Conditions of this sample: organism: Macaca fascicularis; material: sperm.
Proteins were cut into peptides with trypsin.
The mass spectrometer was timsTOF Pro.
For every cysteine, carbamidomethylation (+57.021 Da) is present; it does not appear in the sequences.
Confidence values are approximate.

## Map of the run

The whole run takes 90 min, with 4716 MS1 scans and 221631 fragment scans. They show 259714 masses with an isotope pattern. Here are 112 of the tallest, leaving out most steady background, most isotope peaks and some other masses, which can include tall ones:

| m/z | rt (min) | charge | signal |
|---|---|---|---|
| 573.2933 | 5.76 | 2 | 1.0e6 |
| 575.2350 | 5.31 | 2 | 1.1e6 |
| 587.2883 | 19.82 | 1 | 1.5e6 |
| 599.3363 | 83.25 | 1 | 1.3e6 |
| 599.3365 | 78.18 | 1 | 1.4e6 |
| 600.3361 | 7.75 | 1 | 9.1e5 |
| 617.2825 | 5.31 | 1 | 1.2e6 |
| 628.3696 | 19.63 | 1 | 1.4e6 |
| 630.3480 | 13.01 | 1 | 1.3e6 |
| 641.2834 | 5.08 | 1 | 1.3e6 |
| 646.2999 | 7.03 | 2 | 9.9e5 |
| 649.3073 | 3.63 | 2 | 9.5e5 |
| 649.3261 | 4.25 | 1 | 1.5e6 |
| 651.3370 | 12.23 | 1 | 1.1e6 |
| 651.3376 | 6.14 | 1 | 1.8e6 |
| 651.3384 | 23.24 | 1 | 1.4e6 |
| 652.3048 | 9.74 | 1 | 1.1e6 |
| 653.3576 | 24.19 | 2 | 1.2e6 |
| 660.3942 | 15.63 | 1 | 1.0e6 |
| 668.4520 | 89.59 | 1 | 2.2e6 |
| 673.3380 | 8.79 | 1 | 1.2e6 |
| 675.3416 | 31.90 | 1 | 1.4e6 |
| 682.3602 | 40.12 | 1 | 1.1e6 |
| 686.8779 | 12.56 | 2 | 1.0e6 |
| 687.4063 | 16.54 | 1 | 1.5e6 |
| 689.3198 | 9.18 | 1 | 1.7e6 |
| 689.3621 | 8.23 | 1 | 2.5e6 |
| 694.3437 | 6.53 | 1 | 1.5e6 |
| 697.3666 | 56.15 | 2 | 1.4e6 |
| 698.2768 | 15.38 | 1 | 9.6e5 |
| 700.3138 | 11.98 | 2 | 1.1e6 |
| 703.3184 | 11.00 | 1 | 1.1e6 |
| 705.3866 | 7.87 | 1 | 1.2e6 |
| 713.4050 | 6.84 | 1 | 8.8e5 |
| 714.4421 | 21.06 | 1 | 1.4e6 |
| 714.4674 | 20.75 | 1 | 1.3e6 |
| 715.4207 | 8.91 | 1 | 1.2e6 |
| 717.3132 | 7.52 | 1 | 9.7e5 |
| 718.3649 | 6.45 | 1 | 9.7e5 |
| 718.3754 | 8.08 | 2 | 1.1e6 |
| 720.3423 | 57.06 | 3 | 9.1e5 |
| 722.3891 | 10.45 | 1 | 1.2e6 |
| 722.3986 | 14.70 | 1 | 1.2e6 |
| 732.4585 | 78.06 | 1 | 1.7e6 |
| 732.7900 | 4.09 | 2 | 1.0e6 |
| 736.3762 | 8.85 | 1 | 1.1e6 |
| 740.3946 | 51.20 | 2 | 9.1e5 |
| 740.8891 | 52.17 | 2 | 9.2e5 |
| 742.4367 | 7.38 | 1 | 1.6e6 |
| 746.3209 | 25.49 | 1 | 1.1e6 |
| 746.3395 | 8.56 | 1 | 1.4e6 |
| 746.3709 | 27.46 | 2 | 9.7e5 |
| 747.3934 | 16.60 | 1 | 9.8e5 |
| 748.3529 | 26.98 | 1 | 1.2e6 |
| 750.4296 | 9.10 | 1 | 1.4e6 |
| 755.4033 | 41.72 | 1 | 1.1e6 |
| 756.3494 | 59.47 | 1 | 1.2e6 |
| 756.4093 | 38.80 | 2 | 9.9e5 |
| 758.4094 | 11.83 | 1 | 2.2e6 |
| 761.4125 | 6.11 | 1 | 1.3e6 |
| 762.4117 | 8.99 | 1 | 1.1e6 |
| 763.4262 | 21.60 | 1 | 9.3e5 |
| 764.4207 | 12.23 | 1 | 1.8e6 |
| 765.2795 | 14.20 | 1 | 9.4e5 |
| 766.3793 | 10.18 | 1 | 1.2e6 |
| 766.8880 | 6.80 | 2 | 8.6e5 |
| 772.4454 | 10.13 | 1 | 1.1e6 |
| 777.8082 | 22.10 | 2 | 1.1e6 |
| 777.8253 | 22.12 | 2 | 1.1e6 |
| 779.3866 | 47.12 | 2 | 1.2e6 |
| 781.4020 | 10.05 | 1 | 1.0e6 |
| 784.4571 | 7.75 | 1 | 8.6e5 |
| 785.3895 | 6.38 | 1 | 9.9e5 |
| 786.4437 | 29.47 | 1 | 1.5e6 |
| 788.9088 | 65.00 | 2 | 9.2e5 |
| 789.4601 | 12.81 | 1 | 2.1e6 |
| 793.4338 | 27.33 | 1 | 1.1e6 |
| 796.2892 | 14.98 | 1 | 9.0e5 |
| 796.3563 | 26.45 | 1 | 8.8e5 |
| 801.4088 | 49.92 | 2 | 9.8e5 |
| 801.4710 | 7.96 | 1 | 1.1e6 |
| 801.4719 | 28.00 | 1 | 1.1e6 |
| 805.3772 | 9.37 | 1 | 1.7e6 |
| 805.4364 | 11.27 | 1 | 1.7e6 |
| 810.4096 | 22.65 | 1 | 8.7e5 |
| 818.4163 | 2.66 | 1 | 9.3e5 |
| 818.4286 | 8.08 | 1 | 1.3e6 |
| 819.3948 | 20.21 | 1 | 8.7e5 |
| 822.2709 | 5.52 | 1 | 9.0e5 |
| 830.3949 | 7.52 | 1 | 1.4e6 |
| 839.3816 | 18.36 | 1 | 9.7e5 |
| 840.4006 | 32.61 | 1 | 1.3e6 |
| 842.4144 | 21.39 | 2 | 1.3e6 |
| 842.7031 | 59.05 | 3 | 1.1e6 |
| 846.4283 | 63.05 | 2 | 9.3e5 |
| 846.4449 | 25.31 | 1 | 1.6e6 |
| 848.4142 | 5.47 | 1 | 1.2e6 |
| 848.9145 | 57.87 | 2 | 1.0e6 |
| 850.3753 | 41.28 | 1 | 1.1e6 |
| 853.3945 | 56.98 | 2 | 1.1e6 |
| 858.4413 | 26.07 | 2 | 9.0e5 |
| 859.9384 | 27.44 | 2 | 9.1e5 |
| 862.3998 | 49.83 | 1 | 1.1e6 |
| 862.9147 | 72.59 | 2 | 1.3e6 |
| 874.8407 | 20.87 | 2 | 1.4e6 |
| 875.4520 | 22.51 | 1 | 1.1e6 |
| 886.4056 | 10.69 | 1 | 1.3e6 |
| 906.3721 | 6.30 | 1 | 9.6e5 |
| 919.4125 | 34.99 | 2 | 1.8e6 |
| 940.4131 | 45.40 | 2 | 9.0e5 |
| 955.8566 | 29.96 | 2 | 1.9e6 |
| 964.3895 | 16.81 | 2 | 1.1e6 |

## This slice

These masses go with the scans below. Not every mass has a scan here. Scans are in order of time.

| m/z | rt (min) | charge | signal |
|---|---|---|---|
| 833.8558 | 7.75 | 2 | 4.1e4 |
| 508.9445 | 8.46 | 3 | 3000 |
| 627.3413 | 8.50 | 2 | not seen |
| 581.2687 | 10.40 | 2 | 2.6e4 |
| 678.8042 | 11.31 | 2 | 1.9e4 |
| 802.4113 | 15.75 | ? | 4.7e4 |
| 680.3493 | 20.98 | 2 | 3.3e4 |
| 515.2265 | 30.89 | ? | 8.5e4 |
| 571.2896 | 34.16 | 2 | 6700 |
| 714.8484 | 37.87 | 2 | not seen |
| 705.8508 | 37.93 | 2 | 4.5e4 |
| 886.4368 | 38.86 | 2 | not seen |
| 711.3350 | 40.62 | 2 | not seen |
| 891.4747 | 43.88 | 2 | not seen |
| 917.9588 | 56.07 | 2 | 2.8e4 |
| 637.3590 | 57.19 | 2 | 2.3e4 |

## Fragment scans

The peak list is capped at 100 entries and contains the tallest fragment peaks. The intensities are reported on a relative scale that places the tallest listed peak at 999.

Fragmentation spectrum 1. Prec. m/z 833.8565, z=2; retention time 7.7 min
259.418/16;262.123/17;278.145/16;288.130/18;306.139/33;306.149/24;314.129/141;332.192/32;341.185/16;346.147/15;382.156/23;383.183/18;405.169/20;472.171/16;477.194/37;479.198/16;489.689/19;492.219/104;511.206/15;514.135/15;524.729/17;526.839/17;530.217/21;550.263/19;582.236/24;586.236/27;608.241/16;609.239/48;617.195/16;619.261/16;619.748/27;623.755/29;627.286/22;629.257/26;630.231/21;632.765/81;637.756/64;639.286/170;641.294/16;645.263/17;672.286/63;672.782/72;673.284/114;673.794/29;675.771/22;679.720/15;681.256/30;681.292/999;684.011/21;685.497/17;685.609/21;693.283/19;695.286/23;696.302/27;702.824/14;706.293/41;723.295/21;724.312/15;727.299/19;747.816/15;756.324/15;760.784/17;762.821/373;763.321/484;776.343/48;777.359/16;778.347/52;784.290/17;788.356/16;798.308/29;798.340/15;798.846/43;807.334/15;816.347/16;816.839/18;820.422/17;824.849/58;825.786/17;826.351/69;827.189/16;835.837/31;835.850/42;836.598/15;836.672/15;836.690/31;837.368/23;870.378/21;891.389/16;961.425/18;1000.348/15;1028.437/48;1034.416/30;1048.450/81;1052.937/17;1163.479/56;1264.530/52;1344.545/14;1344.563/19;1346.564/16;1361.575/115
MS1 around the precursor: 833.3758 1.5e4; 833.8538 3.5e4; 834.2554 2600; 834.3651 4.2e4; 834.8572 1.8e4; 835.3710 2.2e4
Ion assignments: y3 +GQK = 332.192; y4 +C = 492.219; y5 +F = 639.286; y6 +H = 776.343; y8 +QG = 961.425; y9 +S = 1048.450; y9 2+ = 524.729; y10 +D = 1163.479; y10 2+ = 582.236; y11 +T = 1264.530; y11 2+ = 632.765; y12 +P = 1361.575; y12 2+ = 681.292; y13 2+ +Y = 762.821; y14 2+ +A = 798.340; b3 +AAY = 306.139; b6 +PTD = 619.261; b7 +S = 706.293; b9 +QG = 891.389; b10 +H = 1028.437; y11-H2O 2+ = 623.755; y12-NH3 = 1344.563; y12-H2O 2+ = 672.286; y12-NH3 2+ = 672.782; b3-H2O = 288.130; b8-H2O = 816.347; a3 = 278.145; prec-H2O 2+ = 824.849; PTD internal = 314.129; YPTD internal = 477.194; PTDSQG internal = 586.236; y12-NH3 2+ iso1 = 673.284; y13 2+ iso1 = 763.321
Peptide: AAYPTDSQGHFCGQK
Probability correct: 99%

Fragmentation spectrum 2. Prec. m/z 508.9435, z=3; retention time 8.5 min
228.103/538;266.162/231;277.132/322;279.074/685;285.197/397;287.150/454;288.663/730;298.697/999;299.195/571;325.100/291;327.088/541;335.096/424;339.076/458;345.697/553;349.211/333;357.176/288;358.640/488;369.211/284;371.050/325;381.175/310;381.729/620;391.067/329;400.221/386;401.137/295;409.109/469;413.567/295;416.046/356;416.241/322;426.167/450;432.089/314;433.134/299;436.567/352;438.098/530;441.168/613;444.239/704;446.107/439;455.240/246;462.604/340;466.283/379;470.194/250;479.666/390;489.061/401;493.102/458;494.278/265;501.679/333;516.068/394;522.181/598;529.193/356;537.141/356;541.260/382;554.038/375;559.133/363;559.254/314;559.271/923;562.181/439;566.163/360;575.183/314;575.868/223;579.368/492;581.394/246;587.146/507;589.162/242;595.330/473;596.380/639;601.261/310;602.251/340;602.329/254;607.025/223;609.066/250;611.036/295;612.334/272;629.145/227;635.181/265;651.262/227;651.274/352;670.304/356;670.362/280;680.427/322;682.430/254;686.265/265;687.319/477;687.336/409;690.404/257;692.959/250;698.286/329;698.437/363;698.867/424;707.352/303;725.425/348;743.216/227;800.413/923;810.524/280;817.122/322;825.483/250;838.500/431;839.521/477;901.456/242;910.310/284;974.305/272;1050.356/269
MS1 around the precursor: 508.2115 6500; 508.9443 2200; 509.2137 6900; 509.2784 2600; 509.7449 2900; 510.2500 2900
Ion assignments: y4 = 444.239; y5 +D = 559.271; y6 +Q = 687.336; y7 +L = 800.413; y8 +T = 901.456; y12 2+ = 698.867; b2 +KR = 285.197; b6 = 725.425; b7 +L = 838.500; y5-H2O = 541.260; y6-NH3 = 670.304; b4-NH3 = 494.278
Peptide: KREPITLQDPEAK
Probability correct: 90%

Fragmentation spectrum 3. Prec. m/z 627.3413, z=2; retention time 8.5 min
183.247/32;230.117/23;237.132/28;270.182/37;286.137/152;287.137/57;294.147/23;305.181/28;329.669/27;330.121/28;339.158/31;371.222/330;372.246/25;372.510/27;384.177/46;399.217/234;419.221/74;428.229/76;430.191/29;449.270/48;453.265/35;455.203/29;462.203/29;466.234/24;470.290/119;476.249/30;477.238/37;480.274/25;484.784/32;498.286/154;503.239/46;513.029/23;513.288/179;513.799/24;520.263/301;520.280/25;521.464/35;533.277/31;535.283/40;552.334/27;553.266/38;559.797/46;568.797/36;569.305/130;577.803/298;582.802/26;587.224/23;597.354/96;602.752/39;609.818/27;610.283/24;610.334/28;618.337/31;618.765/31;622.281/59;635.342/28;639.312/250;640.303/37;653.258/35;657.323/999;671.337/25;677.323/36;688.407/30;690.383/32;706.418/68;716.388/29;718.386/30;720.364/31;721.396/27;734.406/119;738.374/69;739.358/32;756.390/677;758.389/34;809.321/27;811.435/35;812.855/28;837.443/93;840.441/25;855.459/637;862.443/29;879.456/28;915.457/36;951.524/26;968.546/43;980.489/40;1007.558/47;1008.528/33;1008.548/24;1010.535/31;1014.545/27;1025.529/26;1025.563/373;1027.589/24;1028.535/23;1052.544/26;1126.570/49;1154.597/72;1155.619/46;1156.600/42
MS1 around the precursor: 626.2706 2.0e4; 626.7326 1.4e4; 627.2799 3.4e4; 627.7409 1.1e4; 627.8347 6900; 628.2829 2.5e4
Ion assignments: y3 +TGK = 305.181; y4 +N = 419.221; y5 +T = 520.280; y6 +H = 657.323; y7 +V = 756.390; y8 +V = 855.459; y8 2+ = 428.229; y9 +L = 968.546; y9 2+ = 484.784; y10 +G = 1025.563; y10 2+ = 513.288; y11 +E = 1154.597; y11 2+ = 577.803; b3 +VEG = 286.137; b4 +L = 399.217; b5 +V = 498.286; b6 +V = 597.354; b7 +H = 734.406; y5-NH3 = 503.239; y6-H2O = 639.312; y6-NH3 = 640.303; y7-H2O = 738.374; y7-NH3 = 739.358; y8-H2O = 837.443; y9-NH3 = 951.524; y10-H2O = 1007.558; y10-NH3 = 1008.548; y11-H2O 2+ = 568.797; y11-NH3 2+ = 569.305; b5-H2O = 480.274; b7-H2O = 716.388; a4 = 371.222; a5 = 470.290; a7 = 706.418; prec-H2O 2+ = 618.337; VH internal = 237.132
Peptide: VEGLVVHTNTGK
Probability correct: 99%

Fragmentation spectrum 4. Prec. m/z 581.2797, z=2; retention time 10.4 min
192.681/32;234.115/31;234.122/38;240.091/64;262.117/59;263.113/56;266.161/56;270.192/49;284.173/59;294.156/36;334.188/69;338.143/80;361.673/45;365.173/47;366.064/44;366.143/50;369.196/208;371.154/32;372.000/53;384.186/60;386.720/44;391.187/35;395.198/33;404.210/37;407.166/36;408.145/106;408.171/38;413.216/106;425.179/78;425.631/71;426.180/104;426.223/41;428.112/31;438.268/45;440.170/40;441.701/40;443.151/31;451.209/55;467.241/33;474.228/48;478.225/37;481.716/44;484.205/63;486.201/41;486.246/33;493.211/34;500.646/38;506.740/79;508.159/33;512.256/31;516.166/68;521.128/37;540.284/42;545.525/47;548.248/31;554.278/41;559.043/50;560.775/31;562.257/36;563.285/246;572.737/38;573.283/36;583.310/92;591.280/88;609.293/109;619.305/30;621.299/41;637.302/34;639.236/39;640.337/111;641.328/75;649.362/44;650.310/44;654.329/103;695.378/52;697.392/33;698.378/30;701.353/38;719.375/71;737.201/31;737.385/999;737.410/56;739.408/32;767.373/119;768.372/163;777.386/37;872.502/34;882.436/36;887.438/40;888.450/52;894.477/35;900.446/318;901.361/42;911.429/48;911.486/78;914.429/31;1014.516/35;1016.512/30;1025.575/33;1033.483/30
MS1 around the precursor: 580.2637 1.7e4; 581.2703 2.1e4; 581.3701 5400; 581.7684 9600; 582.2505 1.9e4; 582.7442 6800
Ion assignments: y2 +HK = 284.173; y3 +E = 413.216; y5 +VA = 583.310; y6 +G = 640.337; y7 +P = 737.385; y7 2+ = 369.196; y8 +Y = 900.446; b2 +NF = 262.117; b3 +Y = 425.179; y2-H2O = 266.161; y3-H2O = 395.198; y7-H2O = 719.375; y8-H2O = 882.436; b3-H2O = 407.166; b3-NH3 = 408.145; a2 = 234.122; AEH internal = 338.143
Peptide: NFYPGVAEHK
Probability correct: 99%

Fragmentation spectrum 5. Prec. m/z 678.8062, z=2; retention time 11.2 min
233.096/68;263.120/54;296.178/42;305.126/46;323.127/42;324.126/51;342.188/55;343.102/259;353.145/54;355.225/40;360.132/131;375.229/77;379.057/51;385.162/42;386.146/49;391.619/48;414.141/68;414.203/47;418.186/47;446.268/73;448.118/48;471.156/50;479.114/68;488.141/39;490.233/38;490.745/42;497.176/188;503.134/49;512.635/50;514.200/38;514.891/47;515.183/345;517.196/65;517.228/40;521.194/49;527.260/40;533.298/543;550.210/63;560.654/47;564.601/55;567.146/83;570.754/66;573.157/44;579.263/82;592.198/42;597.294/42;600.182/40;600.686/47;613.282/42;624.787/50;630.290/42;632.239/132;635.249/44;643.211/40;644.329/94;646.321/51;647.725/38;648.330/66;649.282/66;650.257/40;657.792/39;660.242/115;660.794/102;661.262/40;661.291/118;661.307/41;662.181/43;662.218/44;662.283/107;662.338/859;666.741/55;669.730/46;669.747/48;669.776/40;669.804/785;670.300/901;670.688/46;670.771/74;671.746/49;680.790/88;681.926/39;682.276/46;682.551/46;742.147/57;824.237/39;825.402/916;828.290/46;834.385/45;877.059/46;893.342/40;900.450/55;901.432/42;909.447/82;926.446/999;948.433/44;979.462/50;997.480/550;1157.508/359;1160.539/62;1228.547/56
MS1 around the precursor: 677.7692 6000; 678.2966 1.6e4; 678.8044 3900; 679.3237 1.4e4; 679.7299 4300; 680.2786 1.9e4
Ion assignments: y3 +SLR = 375.229; y4 +A = 446.268; y5 +S = 533.298; y6 +E = 662.338; y7 +Y = 825.402; y8 +T = 926.446; y9 +A = 997.480; y10 +C = 1157.508; y10 2+ = 579.263; y11 +A = 1228.547; b3 +QAC = 360.132; y6-H2O = 644.329; y9-H2O = 979.462; y9-H2O 2+ = 490.233; y10-NH3 2+ = 570.754; b3-NH3 = 343.102; b4-NH3 = 414.141; b5-H2O = 514.200; b5-NH3 = 515.183; b8-H2O = 893.342; prec-H2O 2+ = 669.804; prec-NH3 2+ = 670.300
Peptide: QACATYESASLR
Probability correct: 99%

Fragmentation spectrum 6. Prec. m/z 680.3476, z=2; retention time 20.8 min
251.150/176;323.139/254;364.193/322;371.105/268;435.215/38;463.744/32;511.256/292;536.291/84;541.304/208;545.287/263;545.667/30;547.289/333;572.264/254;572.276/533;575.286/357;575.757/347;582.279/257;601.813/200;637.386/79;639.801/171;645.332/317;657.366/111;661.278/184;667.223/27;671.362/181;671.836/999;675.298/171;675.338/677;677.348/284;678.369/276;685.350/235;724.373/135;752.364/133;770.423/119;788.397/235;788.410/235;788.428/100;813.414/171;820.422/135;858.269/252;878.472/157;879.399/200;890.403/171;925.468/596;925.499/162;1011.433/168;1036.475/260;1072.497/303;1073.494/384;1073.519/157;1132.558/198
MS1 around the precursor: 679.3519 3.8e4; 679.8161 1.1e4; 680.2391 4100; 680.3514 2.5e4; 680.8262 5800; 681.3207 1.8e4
Ion assignments: y5 = 547.289; y6 +Q = 675.338; y7 +L = 788.428; y8 +H = 925.499; b4 = 435.215; b5 +H = 572.276; b6 +L = 685.350; b7 +Q = 813.414; b10 +GSD = 1072.497; y7-H2O = 770.423; a6 = 657.366; prec-H2O 2+ = 671.362; prec-NH3 2+ = 671.836; b10 iso1 = 1073.494
Peptide: ASYIHLQGSDLR
Probability correct: 80%
Next best: something else, 20%

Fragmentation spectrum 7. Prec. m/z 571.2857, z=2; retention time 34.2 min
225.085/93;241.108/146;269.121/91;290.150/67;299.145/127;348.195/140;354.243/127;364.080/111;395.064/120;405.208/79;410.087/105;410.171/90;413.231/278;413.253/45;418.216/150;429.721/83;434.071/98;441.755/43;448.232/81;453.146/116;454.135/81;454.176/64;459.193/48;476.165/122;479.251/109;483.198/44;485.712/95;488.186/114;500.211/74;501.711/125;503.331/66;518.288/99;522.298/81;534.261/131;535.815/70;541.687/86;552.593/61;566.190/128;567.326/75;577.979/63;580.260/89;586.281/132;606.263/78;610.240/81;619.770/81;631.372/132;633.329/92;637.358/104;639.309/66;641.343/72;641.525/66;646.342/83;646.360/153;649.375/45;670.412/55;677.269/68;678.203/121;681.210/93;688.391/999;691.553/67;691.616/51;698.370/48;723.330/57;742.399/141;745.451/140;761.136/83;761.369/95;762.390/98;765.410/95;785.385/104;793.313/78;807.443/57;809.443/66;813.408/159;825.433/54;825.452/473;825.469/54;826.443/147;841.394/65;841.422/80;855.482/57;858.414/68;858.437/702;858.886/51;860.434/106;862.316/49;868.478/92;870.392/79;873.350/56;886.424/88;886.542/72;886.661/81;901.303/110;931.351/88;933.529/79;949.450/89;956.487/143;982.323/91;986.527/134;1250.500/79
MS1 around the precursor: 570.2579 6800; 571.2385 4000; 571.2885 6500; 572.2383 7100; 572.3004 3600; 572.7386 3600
Ion assignments: y3 +TER = 405.208; y4 +L = 518.288; y5 +L = 631.372; y6 +G = 688.391; y7 +H = 825.452; y7 2+ = 413.231; y8 +M = 956.487; b4 = 454.176; y7-H2O = 807.443; y9-NH3 2+ = 534.261; b9-H2O = 949.450
Peptide: GQMHGLLTER
Probability correct: 99%

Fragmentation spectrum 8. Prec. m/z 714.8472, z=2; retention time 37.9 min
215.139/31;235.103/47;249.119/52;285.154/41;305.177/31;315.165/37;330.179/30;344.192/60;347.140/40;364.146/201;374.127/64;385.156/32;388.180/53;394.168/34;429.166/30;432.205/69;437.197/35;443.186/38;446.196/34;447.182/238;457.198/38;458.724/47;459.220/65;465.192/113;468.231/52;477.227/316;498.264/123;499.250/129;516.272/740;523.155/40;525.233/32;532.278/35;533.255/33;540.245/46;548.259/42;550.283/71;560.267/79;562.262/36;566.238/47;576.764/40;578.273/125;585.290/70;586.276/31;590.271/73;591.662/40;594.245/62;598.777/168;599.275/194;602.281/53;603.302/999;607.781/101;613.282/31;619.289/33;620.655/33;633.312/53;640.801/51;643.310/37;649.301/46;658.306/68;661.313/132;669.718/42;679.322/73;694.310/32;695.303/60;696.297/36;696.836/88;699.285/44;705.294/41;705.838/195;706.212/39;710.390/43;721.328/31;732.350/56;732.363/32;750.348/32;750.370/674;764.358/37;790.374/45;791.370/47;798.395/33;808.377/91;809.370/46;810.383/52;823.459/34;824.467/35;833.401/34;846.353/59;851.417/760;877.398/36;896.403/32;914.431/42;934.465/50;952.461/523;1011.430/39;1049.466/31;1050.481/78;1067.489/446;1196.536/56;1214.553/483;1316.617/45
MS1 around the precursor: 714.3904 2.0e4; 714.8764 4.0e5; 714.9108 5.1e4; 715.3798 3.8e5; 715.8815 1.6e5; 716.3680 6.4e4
Ion assignments: y3 +TGK = 305.177; y5 +PN = 516.272; y6 +S = 603.302; y7 +F = 750.370; y8 +T = 851.417; y9 +T = 952.461; y10 +D = 1067.489; y11 +F = 1214.553; y11 2+ = 607.781; y12 2+ +T = 658.306; b2 +LT = 215.139; b4 +FD = 477.227; b5 +T = 578.273; b6 +T = 679.322; y5-H2O = 498.264; y5-NH3 = 499.250; y6-H2O = 585.290; y6-NH3 = 586.276; y7-H2O = 732.363; y8-H2O = 833.401; y11-H2O = 1196.536; y11-H2O 2+ = 598.777; y12-H2O 2+ = 649.301; b3-H2O = 344.192; b4-H2O = 459.220; b5-H2O = 560.267; b6-H2O = 661.313; b7-H2O = 808.377; a5 = 550.283; prec-H2O 2+ = 705.838; FS internal = 235.103; TF internal = 249.119; TFD internal = 364.146; TTFS internal = 437.197; FSPN internal = 446.196; TFDT internal = 465.192; y11-H2O 2+ iso1 = 599.275
Peptide: LTFDTTFSPNTGK
Probability correct: 99%

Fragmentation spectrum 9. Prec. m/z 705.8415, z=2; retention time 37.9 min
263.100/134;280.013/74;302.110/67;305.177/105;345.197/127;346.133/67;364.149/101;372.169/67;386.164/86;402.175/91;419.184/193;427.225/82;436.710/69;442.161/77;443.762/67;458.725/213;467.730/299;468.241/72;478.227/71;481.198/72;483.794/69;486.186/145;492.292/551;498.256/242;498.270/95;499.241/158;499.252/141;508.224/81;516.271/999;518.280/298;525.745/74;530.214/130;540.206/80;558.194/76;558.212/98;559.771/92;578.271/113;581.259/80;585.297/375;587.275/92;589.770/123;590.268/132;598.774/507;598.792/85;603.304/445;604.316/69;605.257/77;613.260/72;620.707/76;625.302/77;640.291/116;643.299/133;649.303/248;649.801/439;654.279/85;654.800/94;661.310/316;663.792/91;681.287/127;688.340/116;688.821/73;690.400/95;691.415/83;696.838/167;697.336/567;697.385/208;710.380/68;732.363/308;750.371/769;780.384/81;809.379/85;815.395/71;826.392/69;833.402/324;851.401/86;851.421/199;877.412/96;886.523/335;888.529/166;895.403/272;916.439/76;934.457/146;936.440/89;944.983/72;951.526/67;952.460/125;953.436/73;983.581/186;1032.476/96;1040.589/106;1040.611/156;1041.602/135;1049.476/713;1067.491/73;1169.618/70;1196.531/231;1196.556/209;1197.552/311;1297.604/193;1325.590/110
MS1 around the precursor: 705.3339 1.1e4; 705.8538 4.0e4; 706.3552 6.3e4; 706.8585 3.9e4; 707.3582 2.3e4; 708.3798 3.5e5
Ion assignments: none made
Peptide: unassigned

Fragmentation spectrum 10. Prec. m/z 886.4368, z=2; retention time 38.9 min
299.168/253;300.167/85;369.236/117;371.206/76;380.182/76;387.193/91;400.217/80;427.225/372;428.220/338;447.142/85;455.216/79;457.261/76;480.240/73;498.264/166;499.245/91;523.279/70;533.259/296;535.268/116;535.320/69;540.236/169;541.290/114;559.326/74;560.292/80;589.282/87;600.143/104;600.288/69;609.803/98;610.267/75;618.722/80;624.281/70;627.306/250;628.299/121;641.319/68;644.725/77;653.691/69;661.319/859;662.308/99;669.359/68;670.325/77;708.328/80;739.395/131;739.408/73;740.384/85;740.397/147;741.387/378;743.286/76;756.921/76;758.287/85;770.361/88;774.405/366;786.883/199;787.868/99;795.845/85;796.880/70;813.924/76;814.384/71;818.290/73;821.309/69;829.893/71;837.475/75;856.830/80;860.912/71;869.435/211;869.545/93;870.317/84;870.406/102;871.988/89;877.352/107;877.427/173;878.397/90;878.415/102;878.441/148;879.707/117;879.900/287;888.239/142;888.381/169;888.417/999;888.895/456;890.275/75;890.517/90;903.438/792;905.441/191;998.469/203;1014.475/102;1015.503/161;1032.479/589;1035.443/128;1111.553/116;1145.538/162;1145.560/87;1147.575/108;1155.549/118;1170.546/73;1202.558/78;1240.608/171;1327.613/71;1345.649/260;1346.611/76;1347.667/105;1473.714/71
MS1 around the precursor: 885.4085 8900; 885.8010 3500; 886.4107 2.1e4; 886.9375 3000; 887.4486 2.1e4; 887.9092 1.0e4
Ion assignments: y4 = 533.259; y5 +Q = 661.319; y6 +L = 774.405; y7 +E = 903.438; y8 +E = 1032.479; y9 +I = 1145.560; y11 +AE = 1345.649; y12 +Q = 1473.714; y13 2+ +V = 786.883; b3 +AQV = 299.168; b4 +Q = 427.225; b5 +A = 498.264; b6 +E = 627.306; b7 +I = 740.397; b8 +E = 869.435; b9 +E = 998.469; b10 +L = 1111.553; y3-NH3 = 387.193; y8-H2O = 1014.475; y11-H2O = 1327.613; b6-NH3 = 610.267; prec-H2O 2+ = 877.427; LQEQ internal = 499.245
Peptide: AQVQAEIEELQEQTR
Probability correct: 99%

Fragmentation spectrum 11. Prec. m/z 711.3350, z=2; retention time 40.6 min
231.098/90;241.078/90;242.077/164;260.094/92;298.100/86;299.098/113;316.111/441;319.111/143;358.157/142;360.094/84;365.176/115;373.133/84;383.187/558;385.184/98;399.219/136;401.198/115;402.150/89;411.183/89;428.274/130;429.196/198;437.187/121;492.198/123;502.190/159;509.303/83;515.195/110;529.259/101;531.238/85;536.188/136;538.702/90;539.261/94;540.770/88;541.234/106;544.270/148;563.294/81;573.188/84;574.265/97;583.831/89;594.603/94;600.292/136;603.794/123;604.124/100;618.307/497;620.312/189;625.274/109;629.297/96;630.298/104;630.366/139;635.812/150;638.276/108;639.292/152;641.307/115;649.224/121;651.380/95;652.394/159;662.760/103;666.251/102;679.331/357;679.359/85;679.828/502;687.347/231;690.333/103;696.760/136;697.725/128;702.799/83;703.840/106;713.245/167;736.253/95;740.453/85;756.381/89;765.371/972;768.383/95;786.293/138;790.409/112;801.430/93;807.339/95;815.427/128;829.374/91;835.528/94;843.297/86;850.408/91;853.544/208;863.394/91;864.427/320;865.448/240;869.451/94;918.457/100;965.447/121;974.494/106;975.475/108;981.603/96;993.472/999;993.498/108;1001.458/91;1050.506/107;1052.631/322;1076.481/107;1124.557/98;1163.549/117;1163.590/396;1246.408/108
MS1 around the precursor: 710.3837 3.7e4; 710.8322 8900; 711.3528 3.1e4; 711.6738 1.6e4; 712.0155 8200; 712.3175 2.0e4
Ion assignments: y5 = 618.307; y6 +F = 765.371; y6 2+ = 383.187; y8 +EV = 993.498; y10 +GI = 1163.590; b3 +EEG = 316.111; b4 +I = 429.196; y5-H2O = 600.292; y8-H2O = 975.475; b2-H2O = 241.078; b3-H2O = 298.100; b4-H2O = 411.183; b6-H2O = 639.292; a2 = 231.098; EDQ internal = 373.133; GIEV internal = 399.219
Peptide: EEGIEVFEDQVK
Probability correct: 90%

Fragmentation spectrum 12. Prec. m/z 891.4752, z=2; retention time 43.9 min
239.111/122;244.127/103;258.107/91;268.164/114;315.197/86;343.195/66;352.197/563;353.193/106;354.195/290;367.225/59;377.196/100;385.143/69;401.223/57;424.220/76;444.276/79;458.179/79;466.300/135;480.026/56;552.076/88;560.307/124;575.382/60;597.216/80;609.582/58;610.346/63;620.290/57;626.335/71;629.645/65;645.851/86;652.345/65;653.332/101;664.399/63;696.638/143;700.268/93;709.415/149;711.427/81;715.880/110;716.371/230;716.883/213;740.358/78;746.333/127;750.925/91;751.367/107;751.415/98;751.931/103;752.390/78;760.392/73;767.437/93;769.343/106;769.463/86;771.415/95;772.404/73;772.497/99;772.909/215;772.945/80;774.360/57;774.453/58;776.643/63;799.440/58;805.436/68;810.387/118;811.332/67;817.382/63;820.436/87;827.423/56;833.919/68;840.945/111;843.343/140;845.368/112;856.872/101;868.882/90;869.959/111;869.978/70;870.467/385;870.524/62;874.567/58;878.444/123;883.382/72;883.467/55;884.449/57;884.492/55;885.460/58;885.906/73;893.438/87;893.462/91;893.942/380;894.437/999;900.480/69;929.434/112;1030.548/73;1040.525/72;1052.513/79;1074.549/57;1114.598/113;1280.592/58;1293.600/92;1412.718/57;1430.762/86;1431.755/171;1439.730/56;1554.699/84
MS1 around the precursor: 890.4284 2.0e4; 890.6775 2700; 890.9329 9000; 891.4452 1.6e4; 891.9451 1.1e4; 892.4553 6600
Ion assignments: none made
Peptide: none found

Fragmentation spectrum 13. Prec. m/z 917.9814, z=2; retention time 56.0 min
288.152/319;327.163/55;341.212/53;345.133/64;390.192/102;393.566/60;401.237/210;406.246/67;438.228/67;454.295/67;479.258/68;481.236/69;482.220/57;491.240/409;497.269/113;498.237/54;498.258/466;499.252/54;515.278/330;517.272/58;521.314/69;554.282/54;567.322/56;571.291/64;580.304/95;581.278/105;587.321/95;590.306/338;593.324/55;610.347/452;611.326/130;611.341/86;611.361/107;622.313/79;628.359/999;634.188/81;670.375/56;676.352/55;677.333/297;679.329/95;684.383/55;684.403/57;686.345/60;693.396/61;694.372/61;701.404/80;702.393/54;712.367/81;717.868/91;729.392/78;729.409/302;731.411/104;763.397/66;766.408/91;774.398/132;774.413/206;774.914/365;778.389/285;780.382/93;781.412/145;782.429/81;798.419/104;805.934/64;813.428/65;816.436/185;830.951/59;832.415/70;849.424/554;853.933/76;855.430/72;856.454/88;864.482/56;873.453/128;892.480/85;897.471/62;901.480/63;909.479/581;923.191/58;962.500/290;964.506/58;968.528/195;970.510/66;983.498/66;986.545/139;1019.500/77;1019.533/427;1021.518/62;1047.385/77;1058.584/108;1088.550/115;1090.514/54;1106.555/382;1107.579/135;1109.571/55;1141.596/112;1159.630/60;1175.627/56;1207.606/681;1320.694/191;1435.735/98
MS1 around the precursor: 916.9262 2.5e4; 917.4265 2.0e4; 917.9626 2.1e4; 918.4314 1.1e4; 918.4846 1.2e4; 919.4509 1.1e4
Ion assignments: y3 +NEK = 390.192; y4 +T = 491.240; y5 +V = 590.306; y6 +S = 677.333; y7 +T = 778.389; y8 +A = 849.424; y9 +L = 962.500; y10 +G = 1019.533; y11 +S = 1106.555; y12 +T = 1207.606; y13 +L = 1320.694; y14 2+ +N = 717.868; y15 2+ +I = 774.413; y16 2+ +I = 830.951; b3 +SSI = 288.152; b4 +I = 401.237; b5 +N = 515.278; b6 +L = 628.359; b7 +T = 729.409; b8 +S = 816.436; b9 +G = 873.453; b10 +L = 986.545; y11-H2O = 1088.550; b5-H2O = 497.269; b5-NH3 = 498.258; b6-H2O = 610.347; b6-NH3 = 611.341; b7-NH3 = 712.367; b8-H2O = 798.419; b10-H2O = 968.528; b12-NH3 = 1141.596; prec-NH3 2+ = 909.479; IIN internal = 341.212; IINL internal = 454.295; y15 2+ iso1 = 774.914
Peptide: SSIINLTSGLATSVTNEK
Probability correct: 99%

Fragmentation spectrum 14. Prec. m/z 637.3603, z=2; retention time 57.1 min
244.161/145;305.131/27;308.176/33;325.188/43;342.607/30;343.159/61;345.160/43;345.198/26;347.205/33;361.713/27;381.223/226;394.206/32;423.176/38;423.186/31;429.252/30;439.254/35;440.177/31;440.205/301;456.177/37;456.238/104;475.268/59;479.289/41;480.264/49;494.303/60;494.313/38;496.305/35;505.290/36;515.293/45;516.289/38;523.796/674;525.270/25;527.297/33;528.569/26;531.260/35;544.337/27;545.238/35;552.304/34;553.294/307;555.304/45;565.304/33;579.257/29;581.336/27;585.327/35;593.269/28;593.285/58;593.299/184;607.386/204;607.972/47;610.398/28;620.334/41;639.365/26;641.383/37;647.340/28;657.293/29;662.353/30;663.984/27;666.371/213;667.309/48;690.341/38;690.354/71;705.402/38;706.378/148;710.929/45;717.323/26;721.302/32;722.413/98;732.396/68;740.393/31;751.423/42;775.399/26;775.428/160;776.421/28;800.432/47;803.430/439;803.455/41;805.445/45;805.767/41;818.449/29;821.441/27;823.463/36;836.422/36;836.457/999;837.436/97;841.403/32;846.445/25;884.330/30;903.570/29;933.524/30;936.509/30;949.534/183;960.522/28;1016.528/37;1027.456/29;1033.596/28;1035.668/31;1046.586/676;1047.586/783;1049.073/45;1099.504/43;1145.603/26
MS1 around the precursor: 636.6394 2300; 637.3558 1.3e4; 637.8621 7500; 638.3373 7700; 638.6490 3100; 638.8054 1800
Ion assignments: y2 +PK = 244.161; y3 +H = 381.223; y4 +I = 494.313; y5 +I = 607.386; y6 +D = 722.413; y6 2+ = 361.713; y7 +N = 836.457; y8 +I = 949.534; y8 2+ = 475.268; y9 +P = 1046.586; y9 2+ = 523.796; b3 +NIP = 325.188; b5 +IN = 552.304; y6-NH3 = 705.402; y7-H2O = 818.449; y9-NH3 2+ = 515.293; b10-H2O 2+ = 555.304; IND internal = 343.159; INDI internal = 456.238; PINDI internal = 553.294; PINDII internal = 666.371; y9 iso1 = 1047.586
Peptide: NIPINDIIHPK
Probability correct: 99%

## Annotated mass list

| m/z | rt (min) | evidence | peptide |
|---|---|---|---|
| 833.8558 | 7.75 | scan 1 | AAYPTDSQGHFCGQK |
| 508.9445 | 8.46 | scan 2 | KREPITLQDPEAK |
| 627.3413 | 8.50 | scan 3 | VEGLVVHTNTGK |
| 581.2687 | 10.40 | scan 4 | NFYPGVAEHK |
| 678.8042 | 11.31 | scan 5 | QACATYESASLR |
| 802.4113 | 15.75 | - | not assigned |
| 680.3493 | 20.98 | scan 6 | ASYIHLQGSDLR (uncertain) |
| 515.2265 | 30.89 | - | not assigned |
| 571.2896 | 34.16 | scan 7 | GQMHGLLTER |
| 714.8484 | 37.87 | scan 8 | LTFDTTFSPNTGK |
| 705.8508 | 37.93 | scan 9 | not assigned |
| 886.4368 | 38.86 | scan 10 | AQVQAEIEELQEQTR |
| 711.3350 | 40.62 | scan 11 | EEGIEVFEDQVK |
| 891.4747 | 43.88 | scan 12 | not assigned |
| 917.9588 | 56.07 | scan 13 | SSIINLTSGLATSVTNEK |
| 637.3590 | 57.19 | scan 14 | NIPINDIIHPK |